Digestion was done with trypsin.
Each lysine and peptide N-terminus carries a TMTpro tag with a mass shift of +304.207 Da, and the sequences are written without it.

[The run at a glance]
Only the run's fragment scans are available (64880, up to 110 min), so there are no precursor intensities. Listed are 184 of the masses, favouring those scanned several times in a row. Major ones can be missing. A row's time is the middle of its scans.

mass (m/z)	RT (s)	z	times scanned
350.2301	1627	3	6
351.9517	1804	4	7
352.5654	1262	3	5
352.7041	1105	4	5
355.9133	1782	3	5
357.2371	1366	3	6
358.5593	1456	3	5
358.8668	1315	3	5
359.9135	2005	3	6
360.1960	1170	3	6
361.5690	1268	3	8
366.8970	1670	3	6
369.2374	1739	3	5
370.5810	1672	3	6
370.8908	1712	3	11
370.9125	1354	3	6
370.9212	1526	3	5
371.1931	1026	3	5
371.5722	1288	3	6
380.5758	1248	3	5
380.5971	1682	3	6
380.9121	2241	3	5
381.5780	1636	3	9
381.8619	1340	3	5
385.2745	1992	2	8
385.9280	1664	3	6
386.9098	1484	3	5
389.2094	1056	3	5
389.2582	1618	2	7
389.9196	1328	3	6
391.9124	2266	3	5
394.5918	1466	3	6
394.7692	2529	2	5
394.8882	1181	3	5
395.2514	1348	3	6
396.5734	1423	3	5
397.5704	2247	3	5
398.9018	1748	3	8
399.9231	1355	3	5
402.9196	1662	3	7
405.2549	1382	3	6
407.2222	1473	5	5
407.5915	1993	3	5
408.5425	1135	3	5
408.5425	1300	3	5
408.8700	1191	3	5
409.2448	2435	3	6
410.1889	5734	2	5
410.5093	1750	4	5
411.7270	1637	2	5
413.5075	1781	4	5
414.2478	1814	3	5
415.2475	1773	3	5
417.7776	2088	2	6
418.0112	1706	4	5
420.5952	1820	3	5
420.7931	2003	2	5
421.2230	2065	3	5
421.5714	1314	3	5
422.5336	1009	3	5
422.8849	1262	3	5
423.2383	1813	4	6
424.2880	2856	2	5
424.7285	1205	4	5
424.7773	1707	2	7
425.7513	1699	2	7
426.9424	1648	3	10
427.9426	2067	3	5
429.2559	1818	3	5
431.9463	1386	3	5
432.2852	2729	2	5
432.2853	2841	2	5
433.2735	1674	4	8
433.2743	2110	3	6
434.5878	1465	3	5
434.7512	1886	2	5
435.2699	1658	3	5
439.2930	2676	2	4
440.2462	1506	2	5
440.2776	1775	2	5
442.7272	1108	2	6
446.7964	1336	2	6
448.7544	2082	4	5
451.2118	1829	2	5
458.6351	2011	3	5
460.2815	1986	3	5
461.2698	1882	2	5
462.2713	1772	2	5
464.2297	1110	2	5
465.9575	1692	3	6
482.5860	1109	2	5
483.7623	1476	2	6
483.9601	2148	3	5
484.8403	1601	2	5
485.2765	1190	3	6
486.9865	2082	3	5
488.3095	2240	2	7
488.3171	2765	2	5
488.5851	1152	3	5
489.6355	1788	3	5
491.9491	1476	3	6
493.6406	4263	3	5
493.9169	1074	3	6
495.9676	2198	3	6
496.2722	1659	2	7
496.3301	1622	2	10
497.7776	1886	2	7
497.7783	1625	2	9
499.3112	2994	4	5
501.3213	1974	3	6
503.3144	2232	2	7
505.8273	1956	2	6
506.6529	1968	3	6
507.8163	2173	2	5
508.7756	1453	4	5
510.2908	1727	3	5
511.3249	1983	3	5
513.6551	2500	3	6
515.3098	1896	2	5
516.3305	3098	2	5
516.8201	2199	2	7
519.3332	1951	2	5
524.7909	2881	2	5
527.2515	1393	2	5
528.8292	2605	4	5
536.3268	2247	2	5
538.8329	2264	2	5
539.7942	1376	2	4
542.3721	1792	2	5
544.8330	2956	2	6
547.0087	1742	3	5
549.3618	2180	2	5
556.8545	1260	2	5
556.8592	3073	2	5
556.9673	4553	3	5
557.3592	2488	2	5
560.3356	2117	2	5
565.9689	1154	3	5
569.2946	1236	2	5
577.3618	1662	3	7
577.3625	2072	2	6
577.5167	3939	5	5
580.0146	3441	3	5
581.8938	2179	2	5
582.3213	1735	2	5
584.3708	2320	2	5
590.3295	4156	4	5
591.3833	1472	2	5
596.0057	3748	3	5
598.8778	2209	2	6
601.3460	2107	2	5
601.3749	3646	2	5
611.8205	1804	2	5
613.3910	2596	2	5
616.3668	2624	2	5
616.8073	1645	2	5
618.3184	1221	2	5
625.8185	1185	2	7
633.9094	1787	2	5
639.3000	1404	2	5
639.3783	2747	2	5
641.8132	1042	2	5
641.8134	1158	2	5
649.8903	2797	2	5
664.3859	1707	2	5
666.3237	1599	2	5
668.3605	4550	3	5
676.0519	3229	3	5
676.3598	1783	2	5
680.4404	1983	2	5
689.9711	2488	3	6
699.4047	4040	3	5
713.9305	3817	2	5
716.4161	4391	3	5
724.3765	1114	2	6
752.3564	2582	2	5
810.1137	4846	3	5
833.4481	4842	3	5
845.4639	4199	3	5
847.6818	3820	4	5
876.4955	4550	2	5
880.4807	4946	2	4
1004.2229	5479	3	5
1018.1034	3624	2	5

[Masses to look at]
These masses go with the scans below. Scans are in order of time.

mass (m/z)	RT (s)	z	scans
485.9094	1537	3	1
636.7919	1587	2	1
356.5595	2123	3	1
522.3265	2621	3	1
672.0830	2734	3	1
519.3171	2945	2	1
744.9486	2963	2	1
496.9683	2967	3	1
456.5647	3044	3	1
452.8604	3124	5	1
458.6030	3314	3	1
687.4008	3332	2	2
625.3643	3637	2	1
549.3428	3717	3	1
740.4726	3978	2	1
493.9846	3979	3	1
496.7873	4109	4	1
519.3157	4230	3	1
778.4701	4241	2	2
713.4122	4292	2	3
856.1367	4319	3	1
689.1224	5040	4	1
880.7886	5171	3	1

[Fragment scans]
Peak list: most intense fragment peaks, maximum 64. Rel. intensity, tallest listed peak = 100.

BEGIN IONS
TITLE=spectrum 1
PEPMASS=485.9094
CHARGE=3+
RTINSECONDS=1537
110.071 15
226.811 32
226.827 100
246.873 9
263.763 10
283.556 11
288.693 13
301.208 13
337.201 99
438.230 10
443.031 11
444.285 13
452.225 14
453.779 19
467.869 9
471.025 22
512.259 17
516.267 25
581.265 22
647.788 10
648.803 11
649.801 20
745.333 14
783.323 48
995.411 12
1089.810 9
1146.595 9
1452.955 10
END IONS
Rank 1: RPN[Deamidated]SDEGYGR - favoured, 75% or another sequence or form - outside chance, 25%
Fragment ions: 337.201 -> b(3)^2+; 783.323 -> y(7); 581.265 -> y(5); 452.225 -> y(4); 995.411 -> y(9); 438.230 -> b(5)^2+

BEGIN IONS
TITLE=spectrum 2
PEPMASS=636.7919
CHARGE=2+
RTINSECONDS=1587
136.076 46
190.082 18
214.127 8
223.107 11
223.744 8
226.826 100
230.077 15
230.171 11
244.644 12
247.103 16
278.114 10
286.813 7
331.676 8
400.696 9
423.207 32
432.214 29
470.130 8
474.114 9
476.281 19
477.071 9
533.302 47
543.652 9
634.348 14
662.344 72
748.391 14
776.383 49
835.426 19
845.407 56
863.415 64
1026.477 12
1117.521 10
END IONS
Rank 1: GNGENSYGGN - secure, 99%
Fragment ions: 662.344 -> b(4); 863.415 -> b(6); 845.407 -> b(6)-18; 776.383 -> b(5); 533.302 -> b(3); 136.076 -> imm(Y); 835.426 -> a(6); 476.281 -> b(2); 190.082 -> y(2); 247.103 -> y(3); 230.077 -> y(3)-17; 748.391 -> a(5); 634.348 -> a(4); 1026.477 -> b(7); 278.114 -> int. YGG

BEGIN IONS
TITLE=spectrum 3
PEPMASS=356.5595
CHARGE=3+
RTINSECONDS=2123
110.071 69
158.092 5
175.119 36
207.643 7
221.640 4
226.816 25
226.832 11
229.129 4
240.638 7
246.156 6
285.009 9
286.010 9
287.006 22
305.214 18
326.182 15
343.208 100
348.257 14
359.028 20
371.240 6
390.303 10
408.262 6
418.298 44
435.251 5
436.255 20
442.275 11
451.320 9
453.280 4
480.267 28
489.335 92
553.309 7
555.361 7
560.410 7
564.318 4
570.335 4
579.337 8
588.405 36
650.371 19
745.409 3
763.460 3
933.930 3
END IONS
Rank 1: IAVHPAR - secure, 99%
Fragment ions: 343.208 -> y(3); 489.335 -> b(2); 110.071 -> imm(H); 418.298 -> b(1); 588.405 -> b(3); 175.119 -> y(1); 480.267 -> y(4); 650.371 -> y(6); 305.214 -> tag ion; 326.182 -> y(3)-17; 390.303 -> a(1); 579.337 -> y(5); 240.638 -> y(4)^2+; 560.410 -> a(3); 246.156 -> y(2); 158.092 -> y(1)-17; 229.129 -> y(2)-17

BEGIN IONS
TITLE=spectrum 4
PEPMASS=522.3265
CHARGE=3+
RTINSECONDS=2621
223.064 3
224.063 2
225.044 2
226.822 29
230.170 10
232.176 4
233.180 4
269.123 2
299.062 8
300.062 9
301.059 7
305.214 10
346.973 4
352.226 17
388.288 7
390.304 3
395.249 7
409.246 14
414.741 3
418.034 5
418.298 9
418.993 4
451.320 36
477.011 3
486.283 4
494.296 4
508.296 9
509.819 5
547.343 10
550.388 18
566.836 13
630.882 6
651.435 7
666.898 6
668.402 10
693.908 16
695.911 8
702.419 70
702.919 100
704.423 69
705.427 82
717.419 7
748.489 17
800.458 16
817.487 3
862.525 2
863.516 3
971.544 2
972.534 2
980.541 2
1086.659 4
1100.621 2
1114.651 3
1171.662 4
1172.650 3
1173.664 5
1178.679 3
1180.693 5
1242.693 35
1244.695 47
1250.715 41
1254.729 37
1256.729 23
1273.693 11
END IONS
Rank 1: LERNPTVK - secure, 99%
Fragment ions: 451.320 -> y(1); 550.388 -> y(2); 748.489 -> y(4); 352.226 -> b(3)^2+; 800.458 -> b(4)-17; 409.246 -> b(4)^2+; 547.343 -> b(2); 305.214 -> tag ion; 508.296 -> b(6)^2+; 418.298 -> b(1); 651.435 -> y(3); 509.819 -> y(6)^2+; 1086.659 -> a(7); 390.304 -> a(1); 817.487 -> b(4); 1114.651 -> b(7); 862.525 -> y(5)

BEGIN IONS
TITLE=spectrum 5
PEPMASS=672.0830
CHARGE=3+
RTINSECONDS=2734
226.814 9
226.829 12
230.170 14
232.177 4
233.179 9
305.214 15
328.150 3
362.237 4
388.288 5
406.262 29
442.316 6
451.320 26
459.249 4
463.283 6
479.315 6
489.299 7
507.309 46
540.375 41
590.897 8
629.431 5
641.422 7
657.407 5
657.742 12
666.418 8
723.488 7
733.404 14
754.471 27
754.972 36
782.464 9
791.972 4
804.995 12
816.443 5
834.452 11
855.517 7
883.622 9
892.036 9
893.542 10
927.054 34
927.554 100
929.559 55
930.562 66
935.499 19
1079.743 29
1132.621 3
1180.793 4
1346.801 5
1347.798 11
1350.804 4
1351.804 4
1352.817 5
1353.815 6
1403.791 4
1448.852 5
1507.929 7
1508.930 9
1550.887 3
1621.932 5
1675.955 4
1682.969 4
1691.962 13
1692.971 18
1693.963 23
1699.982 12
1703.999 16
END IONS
Rank 1: TTPETTPVKK - secure, 99%
Fragment ions: 507.309 -> b(2); 540.375 -> y(4)^2+; 754.972 -> y(8)^2+ isotope; 406.262 -> b(1); 1079.743 -> y(4); 754.471 -> y(8)^2+; 451.320 -> y(1); 935.499 -> b(6); 305.214 -> tag ion; 733.404 -> b(4); 804.995 -> y(9)^2+; 834.452 -> b(5); 1508.930 -> y(8) isotope; 883.622 -> y(2); 782.464 -> b(9)^2+; 590.897 -> y(5)^2+; 489.299 -> b(2)-18; 641.422 -> y(6)^2+; 1507.929 -> y(8); 442.316 -> y(2)^2+; 479.315 -> a(2); 816.443 -> b(5)-18; 629.431 -> int. PVK; 1180.793 -> y(5); 328.150 -> int. TPE

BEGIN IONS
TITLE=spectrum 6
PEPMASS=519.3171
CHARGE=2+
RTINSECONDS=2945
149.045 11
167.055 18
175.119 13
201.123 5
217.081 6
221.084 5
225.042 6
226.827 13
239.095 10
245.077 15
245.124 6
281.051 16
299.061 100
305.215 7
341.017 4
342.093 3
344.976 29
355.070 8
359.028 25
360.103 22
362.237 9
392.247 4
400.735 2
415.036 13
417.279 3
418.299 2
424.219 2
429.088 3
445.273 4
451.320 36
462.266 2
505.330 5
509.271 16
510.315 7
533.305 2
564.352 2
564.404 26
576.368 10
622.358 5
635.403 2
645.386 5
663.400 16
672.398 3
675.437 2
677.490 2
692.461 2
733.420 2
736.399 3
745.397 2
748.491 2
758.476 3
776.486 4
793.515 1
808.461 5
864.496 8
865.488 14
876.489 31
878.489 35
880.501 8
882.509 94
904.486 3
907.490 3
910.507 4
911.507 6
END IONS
Rank 1: SLASLSR - probable, 85% or another sequence or form - outside chance, 15%
Fragment ions: 663.400 -> b(4); 175.119 -> y(1); 576.368 -> b(3); 510.315 -> p-18^2+; 305.215 -> tag ion; 245.124 -> y(2)-17; 645.386 -> b(4)-18; 505.330 -> b(2); 392.247 -> b(1); 776.486 -> b(5); 758.476 -> b(5)-18; 462.266 -> y(4); 533.305 -> y(5); 748.491 -> a(5); 635.403 -> a(4)

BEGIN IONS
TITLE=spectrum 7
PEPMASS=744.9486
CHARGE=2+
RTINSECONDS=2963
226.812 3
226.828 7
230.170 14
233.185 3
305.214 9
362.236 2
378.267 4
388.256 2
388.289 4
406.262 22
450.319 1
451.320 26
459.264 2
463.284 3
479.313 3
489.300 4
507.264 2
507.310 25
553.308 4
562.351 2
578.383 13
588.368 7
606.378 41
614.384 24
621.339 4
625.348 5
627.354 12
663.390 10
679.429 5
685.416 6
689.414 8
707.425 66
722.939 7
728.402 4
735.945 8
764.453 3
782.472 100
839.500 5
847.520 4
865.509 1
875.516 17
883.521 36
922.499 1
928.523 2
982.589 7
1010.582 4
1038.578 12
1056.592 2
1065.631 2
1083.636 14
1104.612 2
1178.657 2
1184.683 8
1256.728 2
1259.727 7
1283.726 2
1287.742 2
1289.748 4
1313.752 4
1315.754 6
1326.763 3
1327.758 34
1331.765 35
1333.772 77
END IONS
Rank 1: TTVTPAYK - secure, 99%
Fragment ions: 782.472 -> y(4); 707.425 -> b(4); 606.378 -> b(3); 883.521 -> y(5); 451.320 -> y(1); 507.310 -> b(2); 614.384 -> y(2); 406.262 -> b(1); 875.516 -> b(6); 1083.636 -> y(7); 578.383 -> a(3); 1038.578 -> b(7); 305.214 -> tag ion; 735.945 -> p-18^2+; 689.414 -> b(4)-18; 588.368 -> b(3)-18; 982.589 -> y(6); 685.416 -> y(3); 679.429 -> a(4); 847.520 -> a(6); 489.300 -> b(2)-18; 378.267 -> a(1); 1010.582 -> a(7); 479.313 -> a(2); 1065.631 -> y(7)-18; 865.509 -> y(5)-18

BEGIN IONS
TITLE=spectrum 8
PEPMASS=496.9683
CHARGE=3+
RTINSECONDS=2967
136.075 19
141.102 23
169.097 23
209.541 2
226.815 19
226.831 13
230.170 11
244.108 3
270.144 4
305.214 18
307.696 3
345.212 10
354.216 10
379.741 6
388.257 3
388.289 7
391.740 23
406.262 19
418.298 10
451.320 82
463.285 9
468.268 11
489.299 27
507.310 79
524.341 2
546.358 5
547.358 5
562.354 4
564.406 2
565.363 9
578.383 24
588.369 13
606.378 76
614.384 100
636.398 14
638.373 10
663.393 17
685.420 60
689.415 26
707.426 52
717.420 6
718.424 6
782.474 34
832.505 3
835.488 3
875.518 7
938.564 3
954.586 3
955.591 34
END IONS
Same neutral mass as scan 7, in a different charge state and at about the same time. Shared peaks include scan 7's b(2), b(3), b(4), b(6), y(1), y(2), y(3) and y(4).
Rank 1: TTVTPAYK - secure, 99%
Fragment ions: 614.384 -> y(2); 451.320 -> y(1); 507.310 -> b(2); 606.378 -> b(3); 685.420 -> y(3); 707.426 -> b(4); 782.474 -> y(4); 489.299 -> b(2)-18; 689.415 -> b(4)-18; 578.383 -> a(3); 141.102 -> int. PA-28; 169.097 -> int. PA; 391.740 -> y(4)^2+; 136.075 -> imm(Y); 406.262 -> b(1); 305.214 -> tag ion; 588.369 -> b(3)-18; 875.518 -> b(6); 270.144 -> int. TPA; 307.696 -> y(2)^2+

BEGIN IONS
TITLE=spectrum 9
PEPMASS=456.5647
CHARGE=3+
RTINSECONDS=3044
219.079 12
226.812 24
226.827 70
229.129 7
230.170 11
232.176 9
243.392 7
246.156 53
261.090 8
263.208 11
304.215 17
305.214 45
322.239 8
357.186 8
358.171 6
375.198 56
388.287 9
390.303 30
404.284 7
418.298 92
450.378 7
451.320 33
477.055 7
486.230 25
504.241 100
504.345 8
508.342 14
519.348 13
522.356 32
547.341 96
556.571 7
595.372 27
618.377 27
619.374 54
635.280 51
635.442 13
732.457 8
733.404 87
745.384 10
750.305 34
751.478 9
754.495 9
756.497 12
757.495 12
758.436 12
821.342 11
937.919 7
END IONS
Rank 1: IEADMEEAR - secure, 99%
Fragment ions: 504.241 -> y(4); 547.341 -> b(2); 418.298 -> b(1); 733.404 -> b(4); 375.198 -> y(3); 246.156 -> y(2); 635.280 -> y(5); 305.214 -> tag ion; 750.305 -> y(6); 390.303 -> a(1); 618.377 -> b(3); 486.230 -> y(4)-18; 519.348 -> a(2); 821.342 -> y(7); 261.090 -> int. ME; 357.186 -> y(3)-18; 229.129 -> y(2)-17; 358.171 -> y(3)-17

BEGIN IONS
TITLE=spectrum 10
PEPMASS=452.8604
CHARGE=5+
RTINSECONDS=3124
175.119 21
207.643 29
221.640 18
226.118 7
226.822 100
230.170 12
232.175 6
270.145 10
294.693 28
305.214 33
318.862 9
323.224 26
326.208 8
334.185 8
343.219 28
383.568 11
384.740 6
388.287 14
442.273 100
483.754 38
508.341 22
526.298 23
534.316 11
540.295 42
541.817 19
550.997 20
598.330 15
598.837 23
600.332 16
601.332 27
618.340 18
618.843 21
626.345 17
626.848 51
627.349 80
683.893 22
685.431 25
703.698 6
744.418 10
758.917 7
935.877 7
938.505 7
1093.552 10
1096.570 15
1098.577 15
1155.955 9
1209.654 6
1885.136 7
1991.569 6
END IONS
Rank 1: RDGTMTLVGAPATPHK - probable, 90%
Fragment ions: 540.295 -> b(7)^2+; 483.754 -> b(6)^2+; 305.214 -> tag ion; 294.693 -> y(2)^2+; 343.219 -> y(3)^2+; 685.431 -> y(3); 618.843 -> b(9)^2+ isotope; 541.817 -> y(8)^2+; 618.340 -> b(9)^2+; 318.862 -> y(6)^3+; 384.740 -> y(4)-18^2+

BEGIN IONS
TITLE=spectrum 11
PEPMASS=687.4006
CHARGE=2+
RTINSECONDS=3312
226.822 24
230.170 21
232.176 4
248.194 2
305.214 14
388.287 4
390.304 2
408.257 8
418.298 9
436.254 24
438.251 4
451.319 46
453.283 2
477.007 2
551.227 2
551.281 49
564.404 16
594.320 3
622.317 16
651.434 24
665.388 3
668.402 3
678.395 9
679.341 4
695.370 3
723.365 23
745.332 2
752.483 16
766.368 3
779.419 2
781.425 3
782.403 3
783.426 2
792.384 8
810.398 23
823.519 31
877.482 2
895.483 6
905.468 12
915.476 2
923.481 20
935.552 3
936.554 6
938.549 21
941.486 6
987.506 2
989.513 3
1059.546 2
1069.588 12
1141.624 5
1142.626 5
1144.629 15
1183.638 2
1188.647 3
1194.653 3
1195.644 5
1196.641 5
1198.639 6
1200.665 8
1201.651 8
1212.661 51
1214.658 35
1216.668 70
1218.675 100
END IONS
Rank 1: MDATSLK - secure, 99%
Fragment ions: 551.281 -> b(2); 451.319 -> y(1); 823.519 -> y(5); 651.434 -> y(3); 436.254 -> b(1); 723.365 -> b(4); 810.398 -> b(5); 938.549 -> y(6); 923.481 -> b(6); 564.404 -> y(2); 752.483 -> y(4); 622.317 -> b(3); 305.214 -> tag ion; 905.468 -> b(6)-18; 678.395 -> p-18^2+; 408.257 -> a(1); 792.384 -> b(5)-18; 895.483 -> a(6); 782.403 -> a(5); 594.320 -> a(3); 695.370 -> a(4)

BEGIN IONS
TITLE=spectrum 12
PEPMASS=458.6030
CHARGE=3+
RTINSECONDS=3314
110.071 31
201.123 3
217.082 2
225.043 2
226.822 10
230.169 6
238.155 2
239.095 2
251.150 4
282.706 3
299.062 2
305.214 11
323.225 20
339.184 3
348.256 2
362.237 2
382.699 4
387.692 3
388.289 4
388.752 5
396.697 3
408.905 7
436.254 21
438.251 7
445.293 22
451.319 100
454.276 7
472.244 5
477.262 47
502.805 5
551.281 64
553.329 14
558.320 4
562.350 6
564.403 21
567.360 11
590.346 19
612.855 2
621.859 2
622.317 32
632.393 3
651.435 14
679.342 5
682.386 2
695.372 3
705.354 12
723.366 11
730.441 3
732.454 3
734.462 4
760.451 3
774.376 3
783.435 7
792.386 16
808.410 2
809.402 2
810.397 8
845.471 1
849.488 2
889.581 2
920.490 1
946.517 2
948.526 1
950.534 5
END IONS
The same neutral mass as scan 11, at another charge and at about the same time. Shared peaks include that scan's b(1), b(2), b(3), b(4), b(5), y(1), y(2) and y(3).
Rank 1: MDATSLK - secure, 99%
Fragment ions: 451.319 -> y(1); 551.281 -> b(2); 622.317 -> b(3); 436.254 -> b(1); 564.403 -> y(2); 792.386 -> b(5)-18; 651.435 -> y(3); 705.354 -> b(4)-18; 305.214 -> tag ion; 723.366 -> b(4); 810.397 -> b(5); 282.706 -> y(2)^2+; 695.372 -> a(4); 201.123 -> int. SL

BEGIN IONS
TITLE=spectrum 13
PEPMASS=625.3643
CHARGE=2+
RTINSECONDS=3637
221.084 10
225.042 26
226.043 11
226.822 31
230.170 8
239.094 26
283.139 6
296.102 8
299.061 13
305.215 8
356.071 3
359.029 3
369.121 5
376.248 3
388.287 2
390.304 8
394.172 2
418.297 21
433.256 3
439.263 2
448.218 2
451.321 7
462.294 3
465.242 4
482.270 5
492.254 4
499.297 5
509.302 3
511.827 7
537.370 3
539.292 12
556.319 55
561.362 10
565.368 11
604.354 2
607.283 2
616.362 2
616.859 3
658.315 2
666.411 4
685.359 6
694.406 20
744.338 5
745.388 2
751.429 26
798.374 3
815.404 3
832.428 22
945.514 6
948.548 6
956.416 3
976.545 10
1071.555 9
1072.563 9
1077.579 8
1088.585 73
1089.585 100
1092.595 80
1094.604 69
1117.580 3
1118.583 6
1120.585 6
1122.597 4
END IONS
Rank 1: IFEGPQVR - secure, 99%
Fragment ions: 556.319 -> y(5); 751.429 -> b(4); 832.428 -> y(7); 418.297 -> b(1); 694.406 -> b(3); 539.292 -> y(5)-17; 565.368 -> b(2); 976.545 -> b(6); 305.215 -> tag ion; 390.304 -> a(1); 283.139 -> int. GPQ; 685.359 -> y(6); 948.548 -> a(6); 482.270 -> y(4)-17; 499.297 -> y(4); 666.411 -> a(3); 815.404 -> y(7)-17; 537.370 -> a(2); 616.362 -> p-18^2+

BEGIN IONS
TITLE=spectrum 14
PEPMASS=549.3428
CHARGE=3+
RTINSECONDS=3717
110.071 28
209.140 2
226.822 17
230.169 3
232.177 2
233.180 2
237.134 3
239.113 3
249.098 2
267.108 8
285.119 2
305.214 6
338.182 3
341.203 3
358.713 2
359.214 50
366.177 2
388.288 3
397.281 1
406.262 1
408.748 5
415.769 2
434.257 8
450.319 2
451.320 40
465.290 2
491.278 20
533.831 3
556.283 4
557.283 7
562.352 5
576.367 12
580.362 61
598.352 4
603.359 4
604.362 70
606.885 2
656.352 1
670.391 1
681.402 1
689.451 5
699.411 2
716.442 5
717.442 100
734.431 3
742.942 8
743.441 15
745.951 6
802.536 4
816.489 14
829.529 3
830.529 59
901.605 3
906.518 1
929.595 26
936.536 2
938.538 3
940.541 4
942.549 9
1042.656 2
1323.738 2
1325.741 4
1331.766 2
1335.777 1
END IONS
Rank 1: EGILLVHEK - secure, 99%
Fragment ions: 717.442 -> b(4); 604.362 -> b(3); 580.362 -> y(2); 830.529 -> b(5); 359.214 -> y(3)^2+; 451.320 -> y(1); 110.071 -> imm(H); 929.595 -> b(6); 491.278 -> b(2); 816.489 -> y(4); 576.367 -> a(3); 434.257 -> b(1); 267.108 -> int. HE; 305.214 -> tag ion; 689.451 -> a(4); 562.352 -> y(2)-18; 408.748 -> y(4)^2+; 802.536 -> a(5); 598.352 -> b(8)^2+; 237.134 -> int. VH; 239.113 -> int. HE-28; 901.605 -> a(6); 533.831 -> b(7)^2+; 606.885 -> y(8)^2+; 1042.656 -> y(6); 249.098 -> int. HE-18; 209.140 -> int. VH-28; 465.290 -> y(5)^2+; 366.177 -> int. VHE; 699.411 -> y(3)-18; 406.262 -> a(1); 397.281 -> int. GILL

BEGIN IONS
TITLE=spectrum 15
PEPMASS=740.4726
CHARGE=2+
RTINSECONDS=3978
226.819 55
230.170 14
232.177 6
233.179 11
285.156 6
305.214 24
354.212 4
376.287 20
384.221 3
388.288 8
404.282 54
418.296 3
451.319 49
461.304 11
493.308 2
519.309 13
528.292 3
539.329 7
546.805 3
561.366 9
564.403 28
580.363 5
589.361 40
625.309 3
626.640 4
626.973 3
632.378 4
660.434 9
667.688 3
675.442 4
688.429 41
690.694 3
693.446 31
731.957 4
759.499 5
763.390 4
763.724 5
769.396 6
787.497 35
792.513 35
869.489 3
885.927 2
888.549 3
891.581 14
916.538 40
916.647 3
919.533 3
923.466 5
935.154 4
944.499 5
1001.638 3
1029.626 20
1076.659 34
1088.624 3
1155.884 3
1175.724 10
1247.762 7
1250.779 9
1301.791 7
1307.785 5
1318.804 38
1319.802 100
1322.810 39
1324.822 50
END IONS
Rank 1: VGQVVELK - secure, 99%
Fragment ions: 404.282 -> b(1); 451.319 -> y(1); 688.429 -> b(4); 589.361 -> b(3); 916.538 -> b(6); 792.513 -> y(4); 787.497 -> b(5); 1076.659 -> y(7); 693.446 -> y(3); 564.403 -> y(2); 305.214 -> tag ion; 1029.626 -> b(7); 376.287 -> a(1); 891.581 -> y(5); 461.304 -> b(2); 561.366 -> a(3); 660.434 -> a(4); 285.156 -> int. GQV; 759.499 -> a(5); 731.957 -> p-17^2+; 1001.638 -> y(6)-18; 888.549 -> a(6); 384.221 -> int. GQVV

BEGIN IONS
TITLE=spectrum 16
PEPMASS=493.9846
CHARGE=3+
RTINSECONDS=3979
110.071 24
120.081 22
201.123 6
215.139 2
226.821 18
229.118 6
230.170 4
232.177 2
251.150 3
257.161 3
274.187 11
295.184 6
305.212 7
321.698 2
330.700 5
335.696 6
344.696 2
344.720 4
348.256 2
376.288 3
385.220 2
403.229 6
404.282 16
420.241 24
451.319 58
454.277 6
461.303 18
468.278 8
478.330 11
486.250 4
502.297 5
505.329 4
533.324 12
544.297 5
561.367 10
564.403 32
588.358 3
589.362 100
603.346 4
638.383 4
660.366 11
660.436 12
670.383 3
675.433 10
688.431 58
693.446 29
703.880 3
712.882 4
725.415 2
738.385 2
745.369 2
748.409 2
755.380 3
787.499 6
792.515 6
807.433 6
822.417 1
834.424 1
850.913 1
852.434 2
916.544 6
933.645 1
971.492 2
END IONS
Same neutral mass as scan 15, at another charge and at about the same time. Recurring here: scan 15's b(3), b(4), b(5), b(6), y(1), y(2), y(3) and y(4).
Rank 1: VGQVVELK - secure, 99%
Fragment ions: 589.362 -> b(3); 688.431 -> b(4); 451.319 -> y(1); 564.403 -> y(2); 693.446 -> y(3); 461.303 -> b(2); 404.282 -> b(1); 660.436 -> a(4); 675.433 -> y(3)-18; 561.367 -> a(3); 305.212 -> tag ion; 229.118 -> int. VE; 792.515 -> y(4); 201.123 -> int. VE-28; 787.499 -> b(5); 916.544 -> b(6); 376.288 -> a(1)
Apparently also in the isolation window: DLHWDIRPSPHFGTVEVR/5 at m/z 493.87, with 274.187 -> y(2); 403.229 -> y(3); 502.297 -> y(4); 533.324 -> b(2); 603.346 -> y(5); 660.366 -> y(6); 670.383 -> b(3); 807.433 -> y(7); 971.492 -> b(5)

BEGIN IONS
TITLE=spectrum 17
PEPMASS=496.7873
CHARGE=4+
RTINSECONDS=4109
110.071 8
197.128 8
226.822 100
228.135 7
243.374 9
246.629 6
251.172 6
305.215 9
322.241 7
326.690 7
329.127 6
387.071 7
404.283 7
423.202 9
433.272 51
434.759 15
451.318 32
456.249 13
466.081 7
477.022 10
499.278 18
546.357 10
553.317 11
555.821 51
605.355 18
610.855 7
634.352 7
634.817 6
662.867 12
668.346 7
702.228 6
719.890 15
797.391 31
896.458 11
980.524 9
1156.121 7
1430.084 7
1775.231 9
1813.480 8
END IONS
Rank 1: QINDVIENIRPNVR - secure, 99%
Fragment ions: 433.272 -> b(1); 555.821 -> y(9)^2+; 499.278 -> y(8)^2+; 605.355 -> y(10)^2+; 434.759 -> y(7)^2+; 719.890 -> y(12)^2+; 662.867 -> y(11)^2+; 546.357 -> b(2); 305.215 -> tag ion; 980.524 -> y(8)-17

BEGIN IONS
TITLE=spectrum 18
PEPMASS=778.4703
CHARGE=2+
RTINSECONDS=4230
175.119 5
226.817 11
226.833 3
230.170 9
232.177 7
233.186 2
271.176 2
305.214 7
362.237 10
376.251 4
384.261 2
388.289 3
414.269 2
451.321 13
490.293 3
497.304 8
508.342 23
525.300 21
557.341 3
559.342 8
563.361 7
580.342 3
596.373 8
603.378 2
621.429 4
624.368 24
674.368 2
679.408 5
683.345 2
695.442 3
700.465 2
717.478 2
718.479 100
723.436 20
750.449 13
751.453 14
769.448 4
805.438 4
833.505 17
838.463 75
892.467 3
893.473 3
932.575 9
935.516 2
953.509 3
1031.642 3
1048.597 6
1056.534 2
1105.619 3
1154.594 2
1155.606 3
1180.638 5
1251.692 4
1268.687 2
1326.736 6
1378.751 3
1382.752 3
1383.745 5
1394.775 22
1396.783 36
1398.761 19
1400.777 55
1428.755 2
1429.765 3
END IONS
Rank 1: GYVVDPLGK - secure, 99%
Fragment ions: 718.479 -> y(4); 838.463 -> b(5); 624.368 -> b(3); 508.342 -> y(2); 525.300 -> b(2); 723.436 -> b(4); 833.505 -> y(5); 451.321 -> y(1); 362.237 -> b(1); 932.575 -> y(6); 596.373 -> a(3); 497.304 -> a(2); 305.214 -> tag ion; 1048.597 -> b(7); 621.429 -> y(3); 695.442 -> a(4); 1031.642 -> y(7); 1105.619 -> b(8); 935.516 -> b(6); 700.465 -> y(4)-18
Apparently also in the isolation window: ANISDSYVLLR/2 at m/z 777.94, with 175.119 -> y(1); 490.293 -> b(2); 603.378 -> b(3); 750.449 -> y(6); 805.438 -> b(5); 892.467 -> b(6); 1154.594 -> b(8)

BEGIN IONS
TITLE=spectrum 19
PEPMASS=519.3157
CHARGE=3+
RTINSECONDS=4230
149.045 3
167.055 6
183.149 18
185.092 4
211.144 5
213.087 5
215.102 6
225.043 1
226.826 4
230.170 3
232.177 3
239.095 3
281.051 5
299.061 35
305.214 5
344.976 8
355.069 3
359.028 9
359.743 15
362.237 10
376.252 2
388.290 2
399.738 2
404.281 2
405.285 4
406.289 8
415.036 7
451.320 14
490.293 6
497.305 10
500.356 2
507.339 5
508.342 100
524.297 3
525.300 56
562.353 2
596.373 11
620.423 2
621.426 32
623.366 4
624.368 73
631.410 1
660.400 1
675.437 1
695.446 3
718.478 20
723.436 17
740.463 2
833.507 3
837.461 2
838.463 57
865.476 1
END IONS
The same neutral mass as scan 18, at another charge and at about the same time. Shared peaks include that scan's b(3), b(4), b(5), y(1), y(2), y(3), y(4) and y(5).
Rank 1: GYVVDPLGK - secure, 99%
Fragment ions: 508.342 -> y(2); 624.368 -> b(3); 838.463 -> b(5); 525.300 -> b(2); 621.426 -> y(3); 718.478 -> y(4); 183.149 -> int. PL-28; 723.436 -> b(4); 359.743 -> y(4)^2+; 451.320 -> y(1); 596.373 -> a(3); 362.237 -> b(1); 497.305 -> a(2); 215.102 -> int. VD; 211.144 -> int. PL; 305.214 -> tag ion; 213.087 -> int. DP; 185.092 -> int. DP-28; 833.507 -> y(5); 695.446 -> a(4)

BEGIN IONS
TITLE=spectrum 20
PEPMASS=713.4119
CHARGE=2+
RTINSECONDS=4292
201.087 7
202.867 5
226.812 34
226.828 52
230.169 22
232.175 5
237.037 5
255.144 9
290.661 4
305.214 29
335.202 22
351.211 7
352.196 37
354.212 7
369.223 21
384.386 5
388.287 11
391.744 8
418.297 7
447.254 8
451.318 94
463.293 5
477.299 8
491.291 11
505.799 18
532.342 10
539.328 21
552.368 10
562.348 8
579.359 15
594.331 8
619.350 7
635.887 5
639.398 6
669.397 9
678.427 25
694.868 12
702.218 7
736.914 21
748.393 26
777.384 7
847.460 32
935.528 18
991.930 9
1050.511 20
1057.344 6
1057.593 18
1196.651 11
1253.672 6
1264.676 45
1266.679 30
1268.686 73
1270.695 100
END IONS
Rank 1: WGAEVPLPPR - secure, 99%
Fragment ions: 352.196 -> y(3)-17; 847.460 -> b(5); 305.214 -> tag ion; 748.393 -> b(4); 678.427 -> y(6); 369.223 -> y(3); 935.528 -> y(9); 1057.593 -> b(7); 579.359 -> y(5); 491.291 -> b(1); 255.144 -> y(2)-17; 351.211 -> y(3)-18; 619.350 -> b(3); 463.293 -> a(1)

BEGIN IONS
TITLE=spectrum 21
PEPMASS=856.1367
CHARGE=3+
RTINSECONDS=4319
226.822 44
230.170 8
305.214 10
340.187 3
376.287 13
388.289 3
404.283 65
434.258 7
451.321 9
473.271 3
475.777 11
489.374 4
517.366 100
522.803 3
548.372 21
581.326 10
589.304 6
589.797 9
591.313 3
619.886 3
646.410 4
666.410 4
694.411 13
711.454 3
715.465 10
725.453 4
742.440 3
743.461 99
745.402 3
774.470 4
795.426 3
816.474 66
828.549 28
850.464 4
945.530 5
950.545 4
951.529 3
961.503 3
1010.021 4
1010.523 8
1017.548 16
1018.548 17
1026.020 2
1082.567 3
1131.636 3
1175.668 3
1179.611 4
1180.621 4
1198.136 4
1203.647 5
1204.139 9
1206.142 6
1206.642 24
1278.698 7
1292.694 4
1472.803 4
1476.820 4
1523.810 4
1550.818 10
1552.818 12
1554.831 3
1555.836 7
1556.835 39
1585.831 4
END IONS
Rank 1: VIEQGNVMVLGGDMRDPK - secure, 99%
Fragment ions: 517.366 -> b(2); 404.283 -> b(1); 548.372 -> y(2); 376.287 -> a(1); 475.777 -> y(5)^2+; 305.214 -> tag ion; 451.321 -> y(1); 1010.523 -> b(16)^2+ isotope; 945.530 -> b(6); 1292.694 -> y(9); 950.545 -> y(5); 646.410 -> b(3); 1010.021 -> b(16)^2+; 774.470 -> b(4); 850.464 -> p-17^3+; 1180.621 -> y(8) isotope; 1179.611 -> y(8); 489.374 -> a(2)

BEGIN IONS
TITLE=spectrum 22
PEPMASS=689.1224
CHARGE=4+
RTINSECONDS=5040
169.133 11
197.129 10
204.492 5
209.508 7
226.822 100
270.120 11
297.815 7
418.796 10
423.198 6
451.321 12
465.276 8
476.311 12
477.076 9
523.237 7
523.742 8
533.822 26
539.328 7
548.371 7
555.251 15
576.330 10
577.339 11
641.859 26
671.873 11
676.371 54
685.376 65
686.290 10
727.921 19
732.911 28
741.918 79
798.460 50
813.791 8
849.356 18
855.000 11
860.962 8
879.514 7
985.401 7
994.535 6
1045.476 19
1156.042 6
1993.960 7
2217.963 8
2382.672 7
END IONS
Rank 1: VKDDSESLLLPVYMGVEHN - secure, 99%
Fragment ions: 741.918 -> b(8)^2+; 685.376 -> b(7)^2+; 676.371 -> b(7)-18^2+; 798.460 -> b(9)^2+; 732.911 -> b(8)-18^2+; 641.859 -> b(6)^2+; 533.822 -> b(4)^2+; 1045.476 -> y(9); 849.356 -> y(7); 555.251 -> y(5); 476.311 -> b(3)^2+; 169.133 -> int. PV-28; 270.120 -> y(2); 577.339 -> b(5)^2+; 855.000 -> b(10)^2+; 686.290 -> y(6); 197.129 -> int. PV; 418.796 -> b(2)^2+; 523.742 -> y(9)^2+ isotope; 523.237 -> y(9)^2+; 423.198 -> int. GVEH

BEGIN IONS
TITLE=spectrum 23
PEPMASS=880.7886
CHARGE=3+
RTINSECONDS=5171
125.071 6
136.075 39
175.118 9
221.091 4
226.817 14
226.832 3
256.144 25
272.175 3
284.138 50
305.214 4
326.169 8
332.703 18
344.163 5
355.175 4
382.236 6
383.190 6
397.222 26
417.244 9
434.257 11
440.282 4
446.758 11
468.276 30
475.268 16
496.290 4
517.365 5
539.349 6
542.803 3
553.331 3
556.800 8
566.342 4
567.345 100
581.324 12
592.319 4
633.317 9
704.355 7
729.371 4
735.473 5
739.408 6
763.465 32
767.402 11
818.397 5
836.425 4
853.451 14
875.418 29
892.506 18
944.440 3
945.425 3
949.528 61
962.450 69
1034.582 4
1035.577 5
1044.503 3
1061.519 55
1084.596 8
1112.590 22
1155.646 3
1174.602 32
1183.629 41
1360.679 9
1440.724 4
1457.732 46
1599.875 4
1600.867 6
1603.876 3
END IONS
Rank 1: YVPVEGYAPWLVSGNASELER - secure, 99%
Fragment ions: 567.345 -> b(2); 962.450 -> y(9); 949.528 -> b(6); 1061.519 -> y(10); 284.138 -> int. PW; 1457.732 -> y(13); 1183.629 -> b(8); 136.075 -> imm(Y); 1174.602 -> y(11); 763.465 -> b(4); 468.276 -> b(1); 875.418 -> y(8); 397.222 -> int. PWL; 256.144 -> int. PW-28; 1112.590 -> b(7); 892.506 -> b(5); 1360.679 -> y(12); 417.244 -> y(3); 175.118 -> y(1); 633.317 -> y(5); 326.169 -> int. PVE; 1084.596 -> a(7); 704.355 -> y(6); 383.190 -> int. PVEG; 539.349 -> a(2); 818.397 -> y(7); 735.473 -> a(4); 729.371 -> y(13)^2+; 305.214 -> tag ion; 355.175 -> int. APW; 496.290 -> int. PWLV; 440.282 -> a(1); 221.091 -> int. GY; 945.425 -> y(9)-17; 944.440 -> y(9)-18

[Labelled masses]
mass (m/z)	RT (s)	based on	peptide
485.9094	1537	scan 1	RPN[Deamidated]SDEGYGR (uncertain)
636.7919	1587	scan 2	GNGENSYGGN
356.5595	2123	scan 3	IAVHPAR
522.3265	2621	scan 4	LERNPTVK
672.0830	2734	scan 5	TTPETTPVKK
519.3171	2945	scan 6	SLASLSR
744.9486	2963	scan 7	TTVTPAYK
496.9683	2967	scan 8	TTVTPAYK
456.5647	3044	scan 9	IEADMEEAR
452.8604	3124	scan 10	RDGTMTLVGAPATPHK
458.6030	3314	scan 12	MDATSLK
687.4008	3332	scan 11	MDATSLK
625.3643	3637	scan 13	IFEGPQVR
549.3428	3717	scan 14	EGILLVHEK
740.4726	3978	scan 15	VGQVVELK
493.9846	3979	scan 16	VGQVVELK
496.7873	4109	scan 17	QINDVIENIRPNVR
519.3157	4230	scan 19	GYVVDPLGK
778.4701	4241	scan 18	GYVVDPLGK
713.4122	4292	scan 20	WGAEVPLPPR
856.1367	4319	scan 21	VIEQGNVMVLGGDMRDPK
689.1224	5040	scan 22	VKDDSESLLLPVYMGVEHN
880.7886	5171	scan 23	YVPVEGYAPWLVSGNASELER